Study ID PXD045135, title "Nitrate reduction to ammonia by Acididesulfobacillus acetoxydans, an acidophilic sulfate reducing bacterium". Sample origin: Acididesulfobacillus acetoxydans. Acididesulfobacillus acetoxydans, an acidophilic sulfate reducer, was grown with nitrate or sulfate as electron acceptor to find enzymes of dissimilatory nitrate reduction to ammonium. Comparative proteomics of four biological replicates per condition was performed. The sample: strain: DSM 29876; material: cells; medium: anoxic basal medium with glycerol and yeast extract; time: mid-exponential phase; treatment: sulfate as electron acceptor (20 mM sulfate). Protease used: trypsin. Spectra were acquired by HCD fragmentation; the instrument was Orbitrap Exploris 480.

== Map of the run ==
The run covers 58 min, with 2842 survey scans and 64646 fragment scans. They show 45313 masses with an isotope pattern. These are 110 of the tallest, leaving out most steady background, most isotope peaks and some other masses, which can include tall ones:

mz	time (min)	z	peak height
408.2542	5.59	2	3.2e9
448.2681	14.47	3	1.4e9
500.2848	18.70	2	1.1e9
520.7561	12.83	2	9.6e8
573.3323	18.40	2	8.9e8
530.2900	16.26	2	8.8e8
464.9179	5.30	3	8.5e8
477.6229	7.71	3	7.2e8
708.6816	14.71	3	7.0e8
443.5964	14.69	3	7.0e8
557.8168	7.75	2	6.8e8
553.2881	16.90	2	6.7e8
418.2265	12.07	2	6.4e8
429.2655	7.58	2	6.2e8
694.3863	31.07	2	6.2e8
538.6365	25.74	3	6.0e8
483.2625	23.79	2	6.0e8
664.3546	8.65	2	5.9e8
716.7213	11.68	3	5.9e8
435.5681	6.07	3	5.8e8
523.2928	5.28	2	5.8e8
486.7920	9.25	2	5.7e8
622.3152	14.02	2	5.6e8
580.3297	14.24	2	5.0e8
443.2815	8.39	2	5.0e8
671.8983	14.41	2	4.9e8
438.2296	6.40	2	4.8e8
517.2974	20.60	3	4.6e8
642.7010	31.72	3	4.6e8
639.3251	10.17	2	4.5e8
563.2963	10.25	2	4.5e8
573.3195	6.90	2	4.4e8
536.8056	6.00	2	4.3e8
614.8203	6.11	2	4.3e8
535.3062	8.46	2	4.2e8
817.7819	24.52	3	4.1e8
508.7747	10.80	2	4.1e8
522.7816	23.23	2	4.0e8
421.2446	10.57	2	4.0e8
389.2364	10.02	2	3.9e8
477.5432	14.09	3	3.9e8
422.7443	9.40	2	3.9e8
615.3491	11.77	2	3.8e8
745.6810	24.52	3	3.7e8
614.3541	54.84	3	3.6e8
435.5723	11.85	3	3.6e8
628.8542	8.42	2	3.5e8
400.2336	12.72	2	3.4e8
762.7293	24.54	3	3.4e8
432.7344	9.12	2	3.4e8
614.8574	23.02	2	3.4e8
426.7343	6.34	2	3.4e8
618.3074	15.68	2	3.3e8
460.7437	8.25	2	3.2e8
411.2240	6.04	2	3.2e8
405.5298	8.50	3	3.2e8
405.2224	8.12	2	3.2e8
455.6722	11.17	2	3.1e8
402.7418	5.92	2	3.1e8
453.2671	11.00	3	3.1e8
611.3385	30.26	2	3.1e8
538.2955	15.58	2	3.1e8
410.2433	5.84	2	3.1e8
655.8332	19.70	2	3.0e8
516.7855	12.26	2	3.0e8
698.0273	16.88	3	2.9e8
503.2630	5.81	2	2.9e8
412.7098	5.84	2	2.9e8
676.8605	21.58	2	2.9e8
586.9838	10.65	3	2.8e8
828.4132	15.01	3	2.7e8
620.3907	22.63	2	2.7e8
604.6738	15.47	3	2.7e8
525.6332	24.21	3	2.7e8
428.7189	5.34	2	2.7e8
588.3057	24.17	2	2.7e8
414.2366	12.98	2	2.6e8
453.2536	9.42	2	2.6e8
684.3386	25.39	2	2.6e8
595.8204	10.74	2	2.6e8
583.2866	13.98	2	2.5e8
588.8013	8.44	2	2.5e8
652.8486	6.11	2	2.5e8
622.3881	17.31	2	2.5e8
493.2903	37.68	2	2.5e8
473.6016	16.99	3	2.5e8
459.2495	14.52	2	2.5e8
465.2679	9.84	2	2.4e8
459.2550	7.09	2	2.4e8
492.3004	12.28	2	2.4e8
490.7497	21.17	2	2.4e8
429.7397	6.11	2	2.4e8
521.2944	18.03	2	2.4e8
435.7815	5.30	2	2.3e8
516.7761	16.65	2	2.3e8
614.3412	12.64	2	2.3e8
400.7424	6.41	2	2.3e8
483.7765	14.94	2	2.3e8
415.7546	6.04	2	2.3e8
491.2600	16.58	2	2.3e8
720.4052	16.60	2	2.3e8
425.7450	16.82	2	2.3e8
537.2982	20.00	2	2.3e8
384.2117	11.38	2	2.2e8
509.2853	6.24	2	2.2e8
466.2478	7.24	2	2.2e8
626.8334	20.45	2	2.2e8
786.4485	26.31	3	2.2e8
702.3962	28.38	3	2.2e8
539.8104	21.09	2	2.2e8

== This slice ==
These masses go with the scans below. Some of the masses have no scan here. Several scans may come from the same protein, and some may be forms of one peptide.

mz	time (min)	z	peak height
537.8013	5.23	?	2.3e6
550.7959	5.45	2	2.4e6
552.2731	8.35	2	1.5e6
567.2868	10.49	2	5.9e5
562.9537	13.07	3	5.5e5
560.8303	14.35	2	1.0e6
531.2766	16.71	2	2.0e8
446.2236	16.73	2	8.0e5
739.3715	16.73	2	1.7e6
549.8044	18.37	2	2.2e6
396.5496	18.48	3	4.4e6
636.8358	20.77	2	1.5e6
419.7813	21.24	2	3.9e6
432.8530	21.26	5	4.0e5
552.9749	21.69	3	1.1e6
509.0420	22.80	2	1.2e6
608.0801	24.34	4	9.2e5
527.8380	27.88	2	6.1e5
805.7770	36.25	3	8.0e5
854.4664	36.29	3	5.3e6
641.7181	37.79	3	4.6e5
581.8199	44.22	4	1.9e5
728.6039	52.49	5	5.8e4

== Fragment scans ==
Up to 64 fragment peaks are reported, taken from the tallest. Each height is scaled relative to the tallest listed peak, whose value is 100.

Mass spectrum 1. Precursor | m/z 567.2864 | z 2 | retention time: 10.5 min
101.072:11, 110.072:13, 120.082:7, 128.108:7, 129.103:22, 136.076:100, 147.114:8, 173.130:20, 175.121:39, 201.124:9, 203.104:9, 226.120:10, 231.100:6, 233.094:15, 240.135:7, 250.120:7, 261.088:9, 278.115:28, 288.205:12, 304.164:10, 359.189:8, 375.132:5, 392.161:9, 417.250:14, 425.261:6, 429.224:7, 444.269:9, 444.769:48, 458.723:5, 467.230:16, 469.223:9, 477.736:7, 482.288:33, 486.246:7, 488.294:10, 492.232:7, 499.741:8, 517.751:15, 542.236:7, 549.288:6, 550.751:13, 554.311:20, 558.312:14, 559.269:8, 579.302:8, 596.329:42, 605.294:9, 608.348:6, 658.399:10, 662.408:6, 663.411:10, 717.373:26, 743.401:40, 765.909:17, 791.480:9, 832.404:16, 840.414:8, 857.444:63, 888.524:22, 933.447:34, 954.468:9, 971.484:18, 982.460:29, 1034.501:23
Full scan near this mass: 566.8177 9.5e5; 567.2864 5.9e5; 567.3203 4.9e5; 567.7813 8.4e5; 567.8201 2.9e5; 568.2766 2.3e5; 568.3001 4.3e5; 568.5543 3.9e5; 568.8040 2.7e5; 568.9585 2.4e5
First choice: VTTDYHIER [high]
From: Hydantoin utilization protein A (DEACI_1481, A0A8S0W2N5)
Peak labels: 136.076 = imm. Y | 175.121 = y1 | 933.447 = y7 | 717.373 = y5 | 1034.501 = y8 | 173.130 = a2 | 554.311 = y4 | 467.230 = y7++ | 832.404 = y6 | 517.751 = y8++ | 417.250 = y3 | 110.072 = imm. H | 304.164 = y2 | 201.124 = b2 | 359.189 = y5++ | 458.723 = y7-NH3++

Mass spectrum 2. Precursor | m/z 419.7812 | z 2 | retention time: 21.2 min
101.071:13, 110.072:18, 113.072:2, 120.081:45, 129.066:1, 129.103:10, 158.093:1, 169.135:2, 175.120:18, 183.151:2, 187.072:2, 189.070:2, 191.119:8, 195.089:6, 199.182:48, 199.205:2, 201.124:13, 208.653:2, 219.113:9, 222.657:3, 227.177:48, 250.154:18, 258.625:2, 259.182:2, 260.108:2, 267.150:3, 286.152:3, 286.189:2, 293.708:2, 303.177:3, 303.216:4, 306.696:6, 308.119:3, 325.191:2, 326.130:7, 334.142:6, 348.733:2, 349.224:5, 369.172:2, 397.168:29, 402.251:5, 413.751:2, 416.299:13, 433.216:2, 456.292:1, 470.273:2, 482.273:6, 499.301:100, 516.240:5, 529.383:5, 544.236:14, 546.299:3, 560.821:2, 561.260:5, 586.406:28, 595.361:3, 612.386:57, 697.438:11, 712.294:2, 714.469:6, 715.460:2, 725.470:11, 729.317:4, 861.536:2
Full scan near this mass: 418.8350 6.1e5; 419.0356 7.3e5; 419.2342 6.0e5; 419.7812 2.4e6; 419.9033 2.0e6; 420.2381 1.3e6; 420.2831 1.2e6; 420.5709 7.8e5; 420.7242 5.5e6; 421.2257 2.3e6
First choice: LLLPVQR [fairly high]
From: DUF3842 family protein (DEACI_2342, A0A8S0Y364)
Peak labels: 499.301 = y4 | 612.386 = y5 | 227.177 = b2 | 199.182 = a2 | 175.120 = y1 | 250.154 = y4++ | 101.071 = imm. Q | 725.470 = y6 | 482.273 = y4-NH3 | 306.696 = y5++ | 402.251 = y3 | 286.152 = y2-NH3 | 595.361 = y5-NH3 | 303.177 = y2 | 325.191 = int PVQ | 158.093 = y1-NH3
Likely co-fragmented peptide: HGMAFQGLLKR/3 at m/z 419.90, with 195.089 = b2 | 303.216 = y2 | 326.130 = b3 | 397.168 = b4 | 416.299 = y3 | 529.383 = y4 | 544.236 = b5 | 586.406 = y5 | 714.469 = y6 | 729.317 = b7 | 861.536 = y7

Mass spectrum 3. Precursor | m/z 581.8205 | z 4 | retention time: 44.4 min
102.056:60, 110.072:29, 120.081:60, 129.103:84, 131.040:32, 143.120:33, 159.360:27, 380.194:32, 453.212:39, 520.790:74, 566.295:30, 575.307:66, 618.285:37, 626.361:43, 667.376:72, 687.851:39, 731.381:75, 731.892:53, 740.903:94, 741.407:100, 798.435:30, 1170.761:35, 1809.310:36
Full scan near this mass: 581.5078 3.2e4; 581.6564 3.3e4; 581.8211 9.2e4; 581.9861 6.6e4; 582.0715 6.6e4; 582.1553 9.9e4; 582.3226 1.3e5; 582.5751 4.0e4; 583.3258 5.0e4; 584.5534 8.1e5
First choice: TGGKPSRWGLPLTELLSEHVF [low]
From: FAD-dependent pyridine nucleotide-disulfide oxidoreductase (DEACI_0789, A0A8S0WHM5), if the peptide is right
Peak labels: 741.407 = b14++ isotope | 740.903 = b14++ | 731.381 = y6 | 520.790 = b10++ | 667.376 = b13-H2O++ | 120.081 = imm. F | 102.056 = imm. E | 731.892 = b14-H2O++ | 453.212 = int SEHV | 618.285 = y5 | 110.072 = imm. H

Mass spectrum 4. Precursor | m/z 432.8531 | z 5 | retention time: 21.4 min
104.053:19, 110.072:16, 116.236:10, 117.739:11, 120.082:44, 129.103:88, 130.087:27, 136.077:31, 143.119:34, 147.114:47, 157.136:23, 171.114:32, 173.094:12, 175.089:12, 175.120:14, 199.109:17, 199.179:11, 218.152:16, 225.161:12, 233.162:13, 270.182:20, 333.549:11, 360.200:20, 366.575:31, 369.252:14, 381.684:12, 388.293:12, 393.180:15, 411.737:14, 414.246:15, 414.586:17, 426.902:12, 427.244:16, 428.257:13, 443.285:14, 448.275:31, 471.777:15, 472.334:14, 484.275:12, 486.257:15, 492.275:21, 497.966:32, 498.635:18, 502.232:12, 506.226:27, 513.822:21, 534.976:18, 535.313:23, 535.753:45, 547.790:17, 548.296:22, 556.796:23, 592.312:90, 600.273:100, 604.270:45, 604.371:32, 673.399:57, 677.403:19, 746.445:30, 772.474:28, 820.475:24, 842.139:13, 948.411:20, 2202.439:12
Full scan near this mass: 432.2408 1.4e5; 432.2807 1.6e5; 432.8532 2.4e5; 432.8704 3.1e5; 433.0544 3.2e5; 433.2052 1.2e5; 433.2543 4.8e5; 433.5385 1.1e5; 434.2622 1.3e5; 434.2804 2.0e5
First choice: VAVVDGQGGGIGKHIVEQLRK [high]
From: DUF3842 family protein (DEACI_2342, A0A8S0Y364)
Peak labels: 129.103 = y1-H2O | 673.399 = y5 | 147.114 = y1 | 143.119 = a2 | 604.371 = y10++ | 171.114 = b2 | 497.966 = y14+++ | 746.445 = y14++ | 772.474 = y6 | 130.087 = y1-NH3 | 270.182 = b3 | 110.072 = imm. H | 443.285 = y7++ | 369.252 = b4 | 484.275 = b5

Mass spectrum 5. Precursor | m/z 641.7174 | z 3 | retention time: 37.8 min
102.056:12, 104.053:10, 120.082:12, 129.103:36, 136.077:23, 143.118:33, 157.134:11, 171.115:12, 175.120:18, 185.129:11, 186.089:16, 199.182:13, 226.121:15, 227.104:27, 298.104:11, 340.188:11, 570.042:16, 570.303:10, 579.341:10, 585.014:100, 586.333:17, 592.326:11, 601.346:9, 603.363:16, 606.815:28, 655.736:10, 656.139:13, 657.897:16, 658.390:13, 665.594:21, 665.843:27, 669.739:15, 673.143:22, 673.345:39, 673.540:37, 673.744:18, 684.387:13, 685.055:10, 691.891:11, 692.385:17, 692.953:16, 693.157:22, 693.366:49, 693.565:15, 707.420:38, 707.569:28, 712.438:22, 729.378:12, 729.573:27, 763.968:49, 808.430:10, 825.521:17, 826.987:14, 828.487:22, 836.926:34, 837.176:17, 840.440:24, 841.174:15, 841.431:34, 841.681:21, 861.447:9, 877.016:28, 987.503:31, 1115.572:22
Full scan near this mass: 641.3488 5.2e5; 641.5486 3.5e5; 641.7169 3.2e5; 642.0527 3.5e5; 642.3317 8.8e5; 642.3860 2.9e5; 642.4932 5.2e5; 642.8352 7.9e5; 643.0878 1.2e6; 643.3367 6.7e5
First choice: GLPEIVIDLEKIKSNVR [high]
From: Alanine racemase (DEACI_3794, A0A8S0X205)
Peak labels: 585.014 = y15+++ | 763.968 = y13++ | 707.420 = y12++ | 143.118 = a2 | 877.016 = y15++ | 828.487 = y14++ | 175.120 = y1 | 586.333 = y5-NH3 | 603.363 = y5 | 657.897 = y11++ | 102.056 = imm. E | 171.115 = b2 | 601.346 = y10++

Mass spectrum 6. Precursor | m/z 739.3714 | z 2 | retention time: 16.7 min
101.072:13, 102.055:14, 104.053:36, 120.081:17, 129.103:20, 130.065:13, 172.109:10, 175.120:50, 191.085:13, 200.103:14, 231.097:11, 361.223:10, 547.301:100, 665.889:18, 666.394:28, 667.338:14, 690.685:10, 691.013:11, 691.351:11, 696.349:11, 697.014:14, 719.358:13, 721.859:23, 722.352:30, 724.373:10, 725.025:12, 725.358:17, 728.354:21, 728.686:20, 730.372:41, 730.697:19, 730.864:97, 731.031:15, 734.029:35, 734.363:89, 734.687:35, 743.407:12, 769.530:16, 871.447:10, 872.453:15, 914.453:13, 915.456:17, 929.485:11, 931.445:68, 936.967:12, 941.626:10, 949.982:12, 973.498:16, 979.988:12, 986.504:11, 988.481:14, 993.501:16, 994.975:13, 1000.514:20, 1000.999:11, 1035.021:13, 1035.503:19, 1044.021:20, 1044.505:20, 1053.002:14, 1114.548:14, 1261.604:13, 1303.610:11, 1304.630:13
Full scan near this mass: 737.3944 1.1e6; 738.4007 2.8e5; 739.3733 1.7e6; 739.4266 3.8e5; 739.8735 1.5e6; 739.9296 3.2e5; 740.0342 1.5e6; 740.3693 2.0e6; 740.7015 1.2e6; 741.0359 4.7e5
First choice: QAFAQRNDWSVR [fairly high]
From: Glycosyl transferase group 1 (DEACI_0552, A0A8S0X3S5)
Peak labels: 547.301 = y4 | 730.864 = p-NH3++ | 931.445 = b8 | 175.120 = y1 | 730.372 = p-H2O++ | 120.081 = imm. F | 915.456 = y7-NH3 | 200.103 = b2 | 1114.548 = y9-NH3 | 1261.604 = y10-NH3 | 101.072 = a1 | 914.453 = y7-H2O | 1303.610 = b11 | 361.223 = y3 | 172.109 = a2

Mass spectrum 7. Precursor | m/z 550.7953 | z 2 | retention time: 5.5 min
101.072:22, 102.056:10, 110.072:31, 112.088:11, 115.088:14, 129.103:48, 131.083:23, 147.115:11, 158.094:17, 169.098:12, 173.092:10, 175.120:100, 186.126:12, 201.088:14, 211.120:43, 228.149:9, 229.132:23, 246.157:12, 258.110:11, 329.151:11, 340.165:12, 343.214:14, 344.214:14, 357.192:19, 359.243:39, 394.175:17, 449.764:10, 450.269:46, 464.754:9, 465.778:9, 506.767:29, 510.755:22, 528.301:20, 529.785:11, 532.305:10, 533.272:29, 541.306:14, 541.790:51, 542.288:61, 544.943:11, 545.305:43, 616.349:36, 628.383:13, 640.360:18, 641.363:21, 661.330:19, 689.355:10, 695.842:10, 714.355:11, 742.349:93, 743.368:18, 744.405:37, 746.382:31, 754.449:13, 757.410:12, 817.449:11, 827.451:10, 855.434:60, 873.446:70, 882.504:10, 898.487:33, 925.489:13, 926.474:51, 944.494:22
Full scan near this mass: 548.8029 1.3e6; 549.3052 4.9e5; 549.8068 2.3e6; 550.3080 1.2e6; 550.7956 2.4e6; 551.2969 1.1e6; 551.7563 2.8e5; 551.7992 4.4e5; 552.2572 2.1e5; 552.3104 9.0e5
First choice: AREQAGELAR [high]
From: Methyl-accepting chemotaxis (MCP) signaling domain protein (DEACI_0302, A0A8S0X739)
Peak labels: 175.120 = y1 | 742.349 = b7 | 873.446 = y8 | 542.288 = p-NH3++ | 855.434 = b8 | 926.474 = b9 | 541.790 = p-H2O++ | 545.305 = y5 | 211.120 = b2-NH3 | 359.243 = y3 | 744.405 = y7 | 616.349 = y6 | 506.767 = y9-NH3++ | 229.132 = y2-NH3 | 101.072 = imm. Q | 357.192 = b3 | 158.094 = y1-NH3 | 246.157 = y2 | 340.165 = b3-NH3 | 714.355 = a7 | 112.088 = imm. R-NH3 | 258.110 = int EQ | 102.056 = imm. E | 228.149 = b2

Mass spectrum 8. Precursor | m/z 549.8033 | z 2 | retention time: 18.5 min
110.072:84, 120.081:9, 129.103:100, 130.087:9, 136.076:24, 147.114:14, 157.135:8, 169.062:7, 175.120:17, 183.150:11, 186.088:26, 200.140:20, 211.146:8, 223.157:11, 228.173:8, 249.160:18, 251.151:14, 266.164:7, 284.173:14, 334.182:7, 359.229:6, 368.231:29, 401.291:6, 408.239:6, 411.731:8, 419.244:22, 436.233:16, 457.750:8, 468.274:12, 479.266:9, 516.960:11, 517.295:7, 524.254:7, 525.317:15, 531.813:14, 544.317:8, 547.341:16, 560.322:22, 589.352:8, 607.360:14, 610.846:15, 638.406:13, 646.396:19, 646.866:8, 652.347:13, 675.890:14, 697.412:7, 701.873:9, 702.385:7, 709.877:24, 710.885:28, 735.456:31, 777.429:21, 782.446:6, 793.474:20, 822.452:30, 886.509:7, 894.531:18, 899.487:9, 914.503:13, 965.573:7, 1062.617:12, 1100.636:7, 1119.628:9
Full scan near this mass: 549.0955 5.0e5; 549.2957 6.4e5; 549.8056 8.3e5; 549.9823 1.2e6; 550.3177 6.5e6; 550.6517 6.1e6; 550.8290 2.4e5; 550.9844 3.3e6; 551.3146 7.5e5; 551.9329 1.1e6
First choice: YLGLKDYAR [fairly high]
From: Glycosyl transferase group 1 (DEACI_0552, A0A8S0X3S5)
Peak labels: 822.452 = y7 | 136.076 = imm. Y | 249.160 = a2 | 175.120 = y1 | 652.347 = y5 | 468.274 = y8++ | 411.731 = y7++ | 334.182 = b3 | 524.254 = y4
Likely co-fragmented peptide: ANLHILDHPLIQHK/3 at m/z 550.32, with 147.114 = y1 | 186.088 = b2 | 284.173 = y2 | 436.233 = b4 | 525.317 = y4 | 638.406 = y5 | 735.456 = y6 | 777.429 = b7 | 1100.636 = y9

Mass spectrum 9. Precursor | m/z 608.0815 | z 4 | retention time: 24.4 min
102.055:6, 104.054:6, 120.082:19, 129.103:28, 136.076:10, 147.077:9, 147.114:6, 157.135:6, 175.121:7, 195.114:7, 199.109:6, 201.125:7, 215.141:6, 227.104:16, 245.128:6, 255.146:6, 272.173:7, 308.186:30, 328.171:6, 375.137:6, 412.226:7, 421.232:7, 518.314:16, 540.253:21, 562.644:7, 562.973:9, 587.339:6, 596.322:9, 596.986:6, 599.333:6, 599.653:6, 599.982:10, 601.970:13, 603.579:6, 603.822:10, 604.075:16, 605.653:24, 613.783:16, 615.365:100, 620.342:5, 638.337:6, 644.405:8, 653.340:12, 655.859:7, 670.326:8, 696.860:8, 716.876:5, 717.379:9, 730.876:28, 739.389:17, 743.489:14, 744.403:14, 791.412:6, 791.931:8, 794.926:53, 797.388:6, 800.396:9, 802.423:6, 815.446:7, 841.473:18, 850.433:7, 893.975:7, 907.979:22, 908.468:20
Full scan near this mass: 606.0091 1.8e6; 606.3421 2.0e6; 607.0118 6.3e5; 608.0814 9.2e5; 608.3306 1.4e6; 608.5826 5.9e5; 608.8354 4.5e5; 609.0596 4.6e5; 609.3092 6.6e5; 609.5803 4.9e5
First choice: GNRPDLFNVRYQKPEPFVPR [high]
From: Hydantoin utilization protein A (DEACI_1481, A0A8S0W2N5)
Peak labels: 615.365 = y5 | 794.926 = b13++ | 308.186 = y5++ | 730.876 = b12++ | 605.653 = b15+++ | 907.979 = b15++ | 540.253 = b5 | 120.082 = imm. F | 841.473 = y7 | 604.075 = p-NH3++++ isotope | 518.314 = y4 | 227.104 = int PE | 744.403 = y6 | 653.340 = b6 | 603.822 = p-NH3++++ | 136.076 = imm. Y | 562.973 = b14+++ isotope | 800.396 = b7 | 175.121 = y1 | 562.644 = b14+++ | 412.226 = y7-H2O++ | 815.446 = y13++ | 272.173 = y2 | 421.232 = y7++ | 603.579 = p-H2O++++ | 102.055 = imm. E | 199.109 = int PE-CO | 328.171 = b3 | 245.128 = int PF | 791.412 = y19+++ | 255.146 = y2-NH3

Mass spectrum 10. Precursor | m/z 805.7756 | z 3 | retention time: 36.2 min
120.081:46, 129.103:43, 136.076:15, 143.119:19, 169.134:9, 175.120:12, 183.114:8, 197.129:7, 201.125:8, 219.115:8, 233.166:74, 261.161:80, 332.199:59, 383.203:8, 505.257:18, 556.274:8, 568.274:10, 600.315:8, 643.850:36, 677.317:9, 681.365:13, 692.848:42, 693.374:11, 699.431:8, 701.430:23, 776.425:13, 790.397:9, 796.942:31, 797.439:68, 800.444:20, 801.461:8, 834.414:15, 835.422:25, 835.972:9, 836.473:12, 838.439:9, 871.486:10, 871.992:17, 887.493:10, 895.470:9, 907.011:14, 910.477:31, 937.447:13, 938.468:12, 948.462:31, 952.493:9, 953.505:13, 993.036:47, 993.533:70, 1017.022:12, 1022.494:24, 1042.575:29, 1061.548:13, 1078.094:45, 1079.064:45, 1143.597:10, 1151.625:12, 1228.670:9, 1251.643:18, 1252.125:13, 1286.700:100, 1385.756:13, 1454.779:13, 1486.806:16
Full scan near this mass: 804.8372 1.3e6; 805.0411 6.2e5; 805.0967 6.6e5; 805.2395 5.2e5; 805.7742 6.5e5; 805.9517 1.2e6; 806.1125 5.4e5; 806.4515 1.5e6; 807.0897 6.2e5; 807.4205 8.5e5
First choice: IFAVGDAAALTVPKLGTLGDMQAR [high]
From: FAD-dependent pyridine nucleotide-disulfide oxidoreductase (DEACI_0789, A0A8S0WHM5)
Peak labels: 1286.700 = y12 | 261.161 = b2 | 233.166 = a2 | 993.533 = y20++ isotope | 332.199 = b3 | 993.036 = y20++ | 120.081 = imm. F | 1078.094 = y22++ | 643.850 = y12++ | 948.462 = y9 | 1042.575 = y21++ | 800.444 = y15++ | 505.257 = y4 | 871.992 = y17++ isotope | 1486.806 = y14 | 907.011 = y18++ | 1385.756 = y13 | 1061.548 = y10 | 1151.625 = y23++ | 175.120 = y1 | 836.473 = y16++ isotope | 871.486 = y17++ | 835.972 = y16++ | 677.317 = y6 | 790.397 = y7 | 169.134 = int VP-CO | 183.114 = int TV-H2O | 201.125 = int TV | 219.115 = int FA | 197.129 = int VP

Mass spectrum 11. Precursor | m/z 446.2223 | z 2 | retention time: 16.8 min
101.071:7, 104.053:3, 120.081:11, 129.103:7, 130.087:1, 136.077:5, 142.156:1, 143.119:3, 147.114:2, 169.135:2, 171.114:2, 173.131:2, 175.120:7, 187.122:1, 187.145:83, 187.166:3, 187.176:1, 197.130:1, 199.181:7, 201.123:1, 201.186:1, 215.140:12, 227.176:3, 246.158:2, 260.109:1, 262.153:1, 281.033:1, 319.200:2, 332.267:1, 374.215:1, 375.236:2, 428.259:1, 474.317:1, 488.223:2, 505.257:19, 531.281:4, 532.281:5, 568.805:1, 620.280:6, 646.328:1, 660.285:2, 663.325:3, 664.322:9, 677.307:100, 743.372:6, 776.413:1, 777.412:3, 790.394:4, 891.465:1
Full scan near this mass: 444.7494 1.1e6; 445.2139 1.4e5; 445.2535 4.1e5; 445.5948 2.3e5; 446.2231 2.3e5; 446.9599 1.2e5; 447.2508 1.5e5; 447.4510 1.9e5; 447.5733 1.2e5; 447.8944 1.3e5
Compared with scan 10, the neutral mass is about 1523.87 Da lighter. The peaks in common include that scan's y1, y4, y6 and y7.
First choice: TLGDMQAR [high]
From: FAD-dependent pyridine nucleotide-disulfide oxidoreductase (DEACI_0789, A0A8S0WHM5)
Peak labels: 677.307 = y6 | 187.145 = a2 | 505.257 = y4 | 215.140 = b2 | 101.071 = imm. Q | 175.120 = y1 | 620.280 = y5 | 790.394 = y7 | 143.119 = int LG-CO | 104.053 = imm. M | 660.285 = y6-NH3 | 246.158 = y2 | 171.114 = int LG | 374.215 = y3 | 197.130 = b2-H2O | 260.109 = int MQ

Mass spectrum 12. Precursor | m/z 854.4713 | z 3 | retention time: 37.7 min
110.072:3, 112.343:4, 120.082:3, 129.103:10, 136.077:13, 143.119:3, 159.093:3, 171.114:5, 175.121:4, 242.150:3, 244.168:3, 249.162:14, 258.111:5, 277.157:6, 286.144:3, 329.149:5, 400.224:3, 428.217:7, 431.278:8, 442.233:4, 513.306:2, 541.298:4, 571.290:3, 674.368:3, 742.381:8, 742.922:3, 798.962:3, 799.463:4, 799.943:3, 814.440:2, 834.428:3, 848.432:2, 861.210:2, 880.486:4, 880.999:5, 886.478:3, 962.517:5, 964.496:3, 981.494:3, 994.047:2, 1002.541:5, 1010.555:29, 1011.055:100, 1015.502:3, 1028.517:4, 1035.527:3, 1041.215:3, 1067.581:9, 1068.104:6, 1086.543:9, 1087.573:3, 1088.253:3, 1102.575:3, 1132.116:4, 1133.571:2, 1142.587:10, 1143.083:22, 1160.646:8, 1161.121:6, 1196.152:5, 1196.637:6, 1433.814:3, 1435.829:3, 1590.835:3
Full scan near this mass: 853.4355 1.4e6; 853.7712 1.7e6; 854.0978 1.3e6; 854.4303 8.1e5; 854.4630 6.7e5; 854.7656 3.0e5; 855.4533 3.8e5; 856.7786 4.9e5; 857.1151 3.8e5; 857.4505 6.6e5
First choice: not identified

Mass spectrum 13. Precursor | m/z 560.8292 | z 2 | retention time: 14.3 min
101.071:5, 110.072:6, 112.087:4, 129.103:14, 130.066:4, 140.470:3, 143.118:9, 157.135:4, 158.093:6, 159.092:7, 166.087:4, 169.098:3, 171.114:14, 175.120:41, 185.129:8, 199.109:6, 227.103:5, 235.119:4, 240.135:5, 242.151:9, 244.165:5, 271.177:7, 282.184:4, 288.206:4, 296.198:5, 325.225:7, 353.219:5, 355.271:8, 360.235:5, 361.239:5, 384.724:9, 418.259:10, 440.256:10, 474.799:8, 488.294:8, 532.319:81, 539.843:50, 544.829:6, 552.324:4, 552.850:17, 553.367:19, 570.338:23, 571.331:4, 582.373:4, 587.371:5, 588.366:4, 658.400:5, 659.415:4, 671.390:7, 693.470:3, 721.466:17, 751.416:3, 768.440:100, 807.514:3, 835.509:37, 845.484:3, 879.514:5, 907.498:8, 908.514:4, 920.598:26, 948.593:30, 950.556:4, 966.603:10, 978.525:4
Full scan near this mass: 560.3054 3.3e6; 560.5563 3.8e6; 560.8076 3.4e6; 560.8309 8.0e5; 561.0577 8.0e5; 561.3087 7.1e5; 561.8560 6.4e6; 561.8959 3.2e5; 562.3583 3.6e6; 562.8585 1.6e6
First choice: not identified

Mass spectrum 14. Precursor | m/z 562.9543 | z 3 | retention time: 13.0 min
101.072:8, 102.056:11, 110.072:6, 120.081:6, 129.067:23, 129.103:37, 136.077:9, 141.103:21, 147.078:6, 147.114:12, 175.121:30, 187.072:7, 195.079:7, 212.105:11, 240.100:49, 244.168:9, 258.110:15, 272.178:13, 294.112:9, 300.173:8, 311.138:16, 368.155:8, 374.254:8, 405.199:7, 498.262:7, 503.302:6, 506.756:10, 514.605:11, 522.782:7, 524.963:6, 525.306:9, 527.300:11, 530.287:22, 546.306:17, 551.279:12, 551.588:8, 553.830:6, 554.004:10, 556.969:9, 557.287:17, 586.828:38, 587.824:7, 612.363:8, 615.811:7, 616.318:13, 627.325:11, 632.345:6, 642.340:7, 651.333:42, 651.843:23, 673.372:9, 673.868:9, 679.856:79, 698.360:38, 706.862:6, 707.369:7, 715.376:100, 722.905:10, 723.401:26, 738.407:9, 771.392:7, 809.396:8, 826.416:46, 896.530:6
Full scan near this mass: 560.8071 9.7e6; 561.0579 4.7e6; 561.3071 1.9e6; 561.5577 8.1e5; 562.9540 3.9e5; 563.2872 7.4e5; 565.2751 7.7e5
First choice: EQAGELAREAEEARK [high]
From: Methyl-accepting chemotaxis (MCP) signaling domain protein (DEACI_0302, A0A8S0X739)
Peak labels: 715.376 = y13++ | 679.856 = y12++ | 240.100 = b2-H2O | 651.333 = y11++ | 586.828 = y10++ | 129.103 = y1-H2O | 129.067 = int AG | 530.287 = y9++ | 557.287 = p-NH3+++ | 311.138 = b3-H2O | 258.110 = b2 | 147.114 = y1 | 102.056 = a1 | 101.072 = imm. Q | 374.254 = y3 | 368.155 = b4-H2O | 707.369 = y13-NH3++ isotope | 187.072 = int GE | 642.340 = y11-H2O++ | 503.302 = y4 | 632.345 = y5 | 706.862 = y13-NH3++

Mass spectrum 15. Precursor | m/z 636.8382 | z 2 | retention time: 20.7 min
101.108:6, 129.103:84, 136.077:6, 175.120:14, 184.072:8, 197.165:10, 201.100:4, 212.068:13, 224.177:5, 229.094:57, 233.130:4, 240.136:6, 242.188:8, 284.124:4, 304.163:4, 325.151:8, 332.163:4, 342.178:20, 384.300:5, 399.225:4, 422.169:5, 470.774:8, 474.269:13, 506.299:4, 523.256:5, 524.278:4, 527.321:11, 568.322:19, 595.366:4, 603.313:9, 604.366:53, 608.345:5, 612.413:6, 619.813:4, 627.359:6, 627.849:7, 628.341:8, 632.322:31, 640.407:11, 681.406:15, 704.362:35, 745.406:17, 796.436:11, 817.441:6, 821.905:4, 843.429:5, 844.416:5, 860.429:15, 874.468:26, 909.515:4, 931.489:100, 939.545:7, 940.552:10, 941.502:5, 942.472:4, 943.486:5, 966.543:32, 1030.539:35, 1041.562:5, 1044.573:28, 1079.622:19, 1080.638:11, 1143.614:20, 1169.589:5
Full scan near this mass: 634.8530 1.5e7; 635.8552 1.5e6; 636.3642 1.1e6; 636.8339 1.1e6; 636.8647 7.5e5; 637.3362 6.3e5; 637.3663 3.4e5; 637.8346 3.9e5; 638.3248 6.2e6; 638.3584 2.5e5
First choice: NNLGGITEGIER [high]
From: Methyl-accepting chemotaxis (MCP) signaling domain protein (DEACI_0302, A0A8S0X739)
Peak labels: 931.489 = y9 | 229.094 = b2 | 704.362 = y6 | 1044.573 = y10 | 874.468 = y8 | 342.178 = b3 | 175.120 = y1 | 474.269 = y4 | 212.068 = b2-NH3 | 603.313 = y5 | 325.151 = b3-NH3 | 817.441 = y7 | 304.163 = y2 | 201.100 = a2
Likely co-fragmented peptide: KLGLDIPM[+15.9949]NVR/2 at m/z 636.36, with 242.188 = b2 | 527.321 = b5 | 632.322 = y5 | 640.407 = b6 | 745.406 = y6 | 860.429 = y7 | 1030.539 = y9

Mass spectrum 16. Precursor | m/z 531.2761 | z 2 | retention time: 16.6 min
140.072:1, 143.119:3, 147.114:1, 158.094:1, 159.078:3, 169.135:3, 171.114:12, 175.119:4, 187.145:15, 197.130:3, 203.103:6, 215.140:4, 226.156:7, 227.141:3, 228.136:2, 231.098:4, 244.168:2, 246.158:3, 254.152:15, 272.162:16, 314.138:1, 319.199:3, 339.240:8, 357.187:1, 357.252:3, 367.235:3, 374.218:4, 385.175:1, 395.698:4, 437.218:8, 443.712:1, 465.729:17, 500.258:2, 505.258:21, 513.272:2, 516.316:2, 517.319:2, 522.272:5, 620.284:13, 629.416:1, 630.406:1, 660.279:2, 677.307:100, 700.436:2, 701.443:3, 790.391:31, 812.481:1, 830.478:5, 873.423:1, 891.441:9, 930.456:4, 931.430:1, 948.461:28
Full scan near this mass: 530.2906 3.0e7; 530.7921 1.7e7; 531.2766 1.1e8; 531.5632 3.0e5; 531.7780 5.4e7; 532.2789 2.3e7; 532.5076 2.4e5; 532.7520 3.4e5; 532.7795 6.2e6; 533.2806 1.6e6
Compared with scan 11, the neutral mass is about 170.11 Da heavier. The two peak together, so the shorter may have broken off the longer in the ion source. The peaks in common include that scan's y1, y2, y3, y4, y5, y6 and y7.
First choice: LGTLGDMQAR [high]
From: FAD-dependent pyridine nucleotide-disulfide oxidoreductase (DEACI_0789, A0A8S0WHM5)
Peak labels: 677.307 = y6 | 790.391 = y7 | 948.461 = y9 | 505.258 = y4 | 465.729 = y9-H2O++ | 272.162 = b3 | 254.152 = b3-H2O | 187.145 = int TL-CO | 620.284 = y5 | 171.114 = b2 | 891.441 = y8 | 437.218 = y8-H2O++ | 522.272 = p-H2O++ | 175.119 = y1 | 395.698 = y7++ | 930.456 = y9-H2O | 215.140 = int TL | 374.218 = y3 | 159.078 = int GT | 367.235 = b4-H2O | 246.158 = y2 | 197.130 = int TL-H2O | 143.119 = a2 | 244.168 = a3 | 660.279 = y6-NH3 | 931.430 = y9-NH3 | 873.423 = y8-H2O | 357.187 = y3-NH3 | 158.094 = y1-NH3

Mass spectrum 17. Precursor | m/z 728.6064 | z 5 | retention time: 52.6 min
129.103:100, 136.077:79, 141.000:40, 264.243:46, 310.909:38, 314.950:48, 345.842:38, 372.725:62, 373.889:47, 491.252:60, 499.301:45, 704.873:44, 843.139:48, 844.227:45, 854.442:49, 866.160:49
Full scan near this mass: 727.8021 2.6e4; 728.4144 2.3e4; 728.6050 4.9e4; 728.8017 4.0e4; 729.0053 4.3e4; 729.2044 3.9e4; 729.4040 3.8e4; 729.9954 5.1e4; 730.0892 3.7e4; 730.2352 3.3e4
First choice: unknown

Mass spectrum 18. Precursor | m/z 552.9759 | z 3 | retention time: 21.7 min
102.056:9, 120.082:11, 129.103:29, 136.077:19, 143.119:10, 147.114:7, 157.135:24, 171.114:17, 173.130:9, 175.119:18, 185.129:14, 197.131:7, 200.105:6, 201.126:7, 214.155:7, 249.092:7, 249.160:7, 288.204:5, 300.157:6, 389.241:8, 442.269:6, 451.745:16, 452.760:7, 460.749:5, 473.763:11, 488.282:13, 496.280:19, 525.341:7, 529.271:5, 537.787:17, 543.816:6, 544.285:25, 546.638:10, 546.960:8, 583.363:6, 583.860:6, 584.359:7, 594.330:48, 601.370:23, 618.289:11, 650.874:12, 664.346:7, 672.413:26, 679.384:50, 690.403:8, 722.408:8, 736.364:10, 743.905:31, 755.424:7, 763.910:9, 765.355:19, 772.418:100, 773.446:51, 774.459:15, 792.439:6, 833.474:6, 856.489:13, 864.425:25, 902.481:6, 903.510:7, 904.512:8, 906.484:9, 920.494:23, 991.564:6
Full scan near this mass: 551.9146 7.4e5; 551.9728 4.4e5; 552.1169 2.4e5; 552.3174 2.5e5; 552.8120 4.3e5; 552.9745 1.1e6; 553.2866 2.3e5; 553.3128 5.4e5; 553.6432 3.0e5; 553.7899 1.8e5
First choice: LGEGILQGTESIQRR [high]
From: Alanine racemase (DEACI_3794, A0A8S0X205)
Peak labels: 772.418 = y14++ | 679.384 = y12++ | 594.330 = y10++ | 743.905 = y13++ | 175.119 = y1 | 171.114 = b2 | 537.787 = y9++ | 650.874 = y11++ | 473.763 = y8++ | 143.119 = a2 | 102.056 = imm. E | 763.910 = y14-NH3++ | 300.157 = b3 | 529.271 = y9-NH3++

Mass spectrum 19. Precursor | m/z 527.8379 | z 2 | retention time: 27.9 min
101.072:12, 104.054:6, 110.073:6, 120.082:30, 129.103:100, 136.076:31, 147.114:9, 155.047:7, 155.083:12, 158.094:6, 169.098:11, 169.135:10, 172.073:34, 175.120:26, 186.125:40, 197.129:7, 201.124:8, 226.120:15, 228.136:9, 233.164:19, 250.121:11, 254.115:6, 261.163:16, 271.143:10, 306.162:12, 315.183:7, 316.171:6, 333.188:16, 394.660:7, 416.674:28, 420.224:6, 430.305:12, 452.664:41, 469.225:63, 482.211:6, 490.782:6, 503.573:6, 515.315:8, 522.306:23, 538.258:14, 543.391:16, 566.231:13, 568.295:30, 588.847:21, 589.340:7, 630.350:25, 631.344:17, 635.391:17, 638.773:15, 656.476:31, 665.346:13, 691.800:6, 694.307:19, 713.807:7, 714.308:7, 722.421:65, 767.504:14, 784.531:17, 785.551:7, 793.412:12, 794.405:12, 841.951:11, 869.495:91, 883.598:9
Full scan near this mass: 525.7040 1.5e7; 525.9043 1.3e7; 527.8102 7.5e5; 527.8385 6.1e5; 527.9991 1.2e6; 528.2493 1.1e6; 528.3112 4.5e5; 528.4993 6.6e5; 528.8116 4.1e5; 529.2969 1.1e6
First choice: GNVQIIGLIK [fairly high]
From: DUF3842 family protein (DEACI_2342, A0A8S0Y364)
Peak labels: 129.103 = y1-H2O | 172.073 = b2 | 656.476 = y6 | 784.531 = y7 | 543.391 = y5 | 767.504 = y7-NH3 | 101.072 = imm. Q | 430.305 = y4 | 271.143 = b3 | 883.598 = y8 | 147.114 = y1 | 155.047 = b2-NH3 | 254.115 = b3-NH3
Likely co-fragmented peptide: GKFSLSFLR/2 at m/z 527.81, with 175.120 = y1 | 186.125 = b2 | 420.224 = b4 | 522.306 = y4 | 635.391 = y5 | 722.421 = y6 | 869.495 = y7

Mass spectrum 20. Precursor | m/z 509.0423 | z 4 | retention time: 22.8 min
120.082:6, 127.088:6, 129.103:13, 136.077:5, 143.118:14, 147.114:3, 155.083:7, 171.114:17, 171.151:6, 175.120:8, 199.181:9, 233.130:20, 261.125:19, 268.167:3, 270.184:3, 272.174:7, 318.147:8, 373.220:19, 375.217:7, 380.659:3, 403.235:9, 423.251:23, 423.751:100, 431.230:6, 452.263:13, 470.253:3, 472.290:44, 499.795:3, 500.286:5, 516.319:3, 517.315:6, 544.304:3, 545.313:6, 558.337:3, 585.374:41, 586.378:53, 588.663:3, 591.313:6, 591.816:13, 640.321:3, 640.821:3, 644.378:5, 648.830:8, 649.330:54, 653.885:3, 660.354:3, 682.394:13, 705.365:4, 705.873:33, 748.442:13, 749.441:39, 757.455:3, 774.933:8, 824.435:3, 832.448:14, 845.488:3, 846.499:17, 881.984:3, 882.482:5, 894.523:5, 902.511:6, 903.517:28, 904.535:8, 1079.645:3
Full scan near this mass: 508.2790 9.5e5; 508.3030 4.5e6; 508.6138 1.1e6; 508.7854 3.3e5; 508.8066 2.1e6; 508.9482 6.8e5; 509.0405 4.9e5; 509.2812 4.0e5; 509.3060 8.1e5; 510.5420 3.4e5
First choice: VAVVDGQGGGIGKHIVEQLR selected as M+1 [fairly high]
From: DUF3842 family protein (DEACI_2342, A0A8S0Y364)
Peak labels: 171.114 = b2 | 143.118 = a2 | 832.448 = y16++ | 682.394 = y13++ | 175.120 = y1 | 774.933 = y15++ | 545.313 = y4 | 644.378 = y5 | 882.482 = y17++ isotope | 894.523 = y7 | 653.885 = y12++ | 881.984 = y17++ | 270.184 = b3 | 757.455 = y6 | 1079.645 = y9

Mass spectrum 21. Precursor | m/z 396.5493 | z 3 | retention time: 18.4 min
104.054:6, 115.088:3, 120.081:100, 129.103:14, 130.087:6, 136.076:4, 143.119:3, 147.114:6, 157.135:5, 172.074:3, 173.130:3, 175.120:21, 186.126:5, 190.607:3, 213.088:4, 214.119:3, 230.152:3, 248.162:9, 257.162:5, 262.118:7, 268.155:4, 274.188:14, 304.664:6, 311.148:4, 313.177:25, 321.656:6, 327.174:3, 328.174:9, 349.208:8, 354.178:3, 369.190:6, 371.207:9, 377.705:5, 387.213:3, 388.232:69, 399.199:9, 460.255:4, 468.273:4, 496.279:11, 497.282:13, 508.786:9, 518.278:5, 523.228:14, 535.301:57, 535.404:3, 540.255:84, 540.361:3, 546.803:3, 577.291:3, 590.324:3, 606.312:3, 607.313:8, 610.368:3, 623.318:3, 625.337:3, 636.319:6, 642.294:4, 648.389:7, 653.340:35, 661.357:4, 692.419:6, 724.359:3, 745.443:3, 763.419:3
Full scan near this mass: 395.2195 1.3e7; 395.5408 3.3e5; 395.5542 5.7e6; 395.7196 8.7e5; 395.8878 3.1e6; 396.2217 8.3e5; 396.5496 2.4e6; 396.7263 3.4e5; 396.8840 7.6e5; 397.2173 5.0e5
Against scan 9, the neutral mass is about 1241.67 Da lighter. Shared peaks include that scan's b3, b5, b6 and y1.
First choice: GNRPDLFNVR [high]
From: Hydantoin utilization protein A (DEACI_1481, A0A8S0W2N5)
Peak labels: 120.081 = imm. F | 540.255 = b5 | 388.232 = y3 | 535.301 = y4 | 653.340 = b6 | 175.120 = y1 | 523.228 = b5-NH3 | 274.188 = y2 | 371.207 = y3-NH3 | 328.174 = b3 | 508.786 = y8++ | 262.118 = b5-NH3++ | 648.389 = y5 | 636.319 = b6-NH3 | 369.190 = int RPD | 518.278 = y4-NH3 | 186.126 = int NV-CO | 257.162 = y2-NH3 | 268.155 = y4++ | 213.088 = int PD | 311.148 = b3-NH3 | 214.119 = int NV | 327.174 = b6++ | 763.419 = y6 | 172.074 = b2

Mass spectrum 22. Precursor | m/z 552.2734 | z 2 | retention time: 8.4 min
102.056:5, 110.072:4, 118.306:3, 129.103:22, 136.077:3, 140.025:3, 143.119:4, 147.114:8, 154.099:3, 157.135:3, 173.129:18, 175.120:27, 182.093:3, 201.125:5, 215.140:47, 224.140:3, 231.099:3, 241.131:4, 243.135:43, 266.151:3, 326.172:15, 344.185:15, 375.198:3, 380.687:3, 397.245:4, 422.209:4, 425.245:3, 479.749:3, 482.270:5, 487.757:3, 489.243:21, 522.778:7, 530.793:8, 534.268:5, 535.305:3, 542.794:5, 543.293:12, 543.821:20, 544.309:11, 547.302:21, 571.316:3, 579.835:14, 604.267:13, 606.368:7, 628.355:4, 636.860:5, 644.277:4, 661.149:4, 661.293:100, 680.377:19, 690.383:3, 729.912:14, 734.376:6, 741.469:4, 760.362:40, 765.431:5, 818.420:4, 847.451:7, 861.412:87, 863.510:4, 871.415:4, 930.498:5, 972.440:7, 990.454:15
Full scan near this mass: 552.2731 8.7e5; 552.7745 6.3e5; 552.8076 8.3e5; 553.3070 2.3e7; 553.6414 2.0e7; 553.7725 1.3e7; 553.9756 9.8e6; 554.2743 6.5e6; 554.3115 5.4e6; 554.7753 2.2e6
First choice: LETVGDNAER [high]
From: Hydantoin utilization protein A (DEACI_1481, A0A8S0W2N5)
Peak labels: 661.293 = y6 | 861.412 = y8 | 215.140 = a2 | 243.135 = b2 | 760.362 = y7 | 175.120 = y1 | 489.243 = y4 | 173.129 = int TV-CO | 326.172 = b3-H2O | 990.454 = y9 | 344.185 = b3 | 604.267 = y5 | 972.440 = y9-H2O | 201.125 = int TV | 102.056 = imm. E | 375.198 = y3 | 231.099 = int ET | 425.245 = b4-H2O | 380.687 = y7++

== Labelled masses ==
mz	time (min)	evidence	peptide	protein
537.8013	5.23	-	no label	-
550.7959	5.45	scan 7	AREQAGELAR	Methyl-accepting chemotaxis (MCP) signaling domain protein (A0A8S0X739)
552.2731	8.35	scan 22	LETVGDNAER	Hydantoin utilization protein A (A0A8S0W2N5)
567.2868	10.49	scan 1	VTTDYHIER	Hydantoin utilization protein A (A0A8S0W2N5)
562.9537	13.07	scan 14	EQAGELAREAEEARK	Methyl-accepting chemotaxis (MCP) signaling domain protein (A0A8S0X739)
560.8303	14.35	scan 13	no label	-
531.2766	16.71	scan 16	LGTLGDMQAR	FAD-dependent pyridine nucleotide-disulfide oxidoreductase (A0A8S0WHM5)
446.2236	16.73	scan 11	TLGDMQAR	FAD-dependent pyridine nucleotide-disulfide oxidoreductase (A0A8S0WHM5)
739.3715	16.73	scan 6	QAFAQRNDWSVR	Glycosyl transferase group 1 (A0A8S0X3S5)
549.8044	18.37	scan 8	YLGLKDYAR	Glycosyl transferase group 1 (A0A8S0X3S5)
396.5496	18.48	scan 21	GNRPDLFNVR	Hydantoin utilization protein A (A0A8S0W2N5)
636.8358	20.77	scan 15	NNLGGITEGIER	Methyl-accepting chemotaxis (MCP) signaling domain protein (A0A8S0X739)
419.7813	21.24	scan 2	LLLPVQR	DUF3842 family protein (A0A8S0Y364)
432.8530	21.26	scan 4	VAVVDGQGGGIGKHIVEQLRK	DUF3842 family protein (A0A8S0Y364)
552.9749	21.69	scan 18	LGEGILQGTESIQRR	Alanine racemase (A0A8S0X205)
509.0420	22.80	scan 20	VAVVDGQGGGIGKHIVEQLR selected as M+1	DUF3842 family protein (A0A8S0Y364)
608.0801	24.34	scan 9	GNRPDLFNVRYQKPEPFVPR	Hydantoin utilization protein A (A0A8S0W2N5)
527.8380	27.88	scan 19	GNVQIIGLIK	DUF3842 family protein (A0A8S0Y364)
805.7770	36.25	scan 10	IFAVGDAAALTVPKLGTLGDMQAR	FAD-dependent pyridine nucleotide-disulfide oxidoreductase (A0A8S0WHM5)
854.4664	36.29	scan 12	no label	-
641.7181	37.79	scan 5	GLPEIVIDLEKIKSNVR	Alanine racemase (A0A8S0X205)
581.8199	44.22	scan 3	TGGKPSRWGLPLTELLSEHVF (uncertain)	FAD-dependent pyridine nucleotide-disulfide oxidoreductase (A0A8S0WHM5), if the peptide is right
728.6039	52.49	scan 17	no label	-

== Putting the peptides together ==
- Scans 1, 9, 21 and 22: 4 peptides of Hydantoin utilization protein A (DEACI_1481, A0A8S0W2N5). These scans cover residues 92-111, 298-306 and 604-613 of its 680 residues.
- Scans 2, 4, 19 and 20: 4 peptides of DUF3842 family protein (DEACI_2342, A0A8S0Y364). These scans cover residues 3-23 and 100-116 of its 136 residues.
- Scans 5 and 18: 2 peptides of Alanine racemase (DEACI_3794, A0A8S0X205). These scans cover residues 2-18 and 220-234 of its 354 residues.
- Scans 6 and 8: 2 peptides of Glycosyl transferase group 1 (DEACI_0552, A0A8S0X3S5). These scans cover residues 215-223 and 306-317 of its 331 residues.
- Scans 7, 14 and 15: 3 peptides of Methyl-accepting chemotaxis (MCP) signaling domain protein (DEACI_0302, A0A8S0X739). These scans cover residues 174-190 and 288-299 of its 566 residues.
- Scans 10, 11 and 16: 3 peptides of FAD-dependent pyridine nucleotide-disulfide oxidoreductase (DEACI_0789, A0A8S0WHM5). These scans cover residues 309-332 of its 425 residues. Scan 3 may belong here too.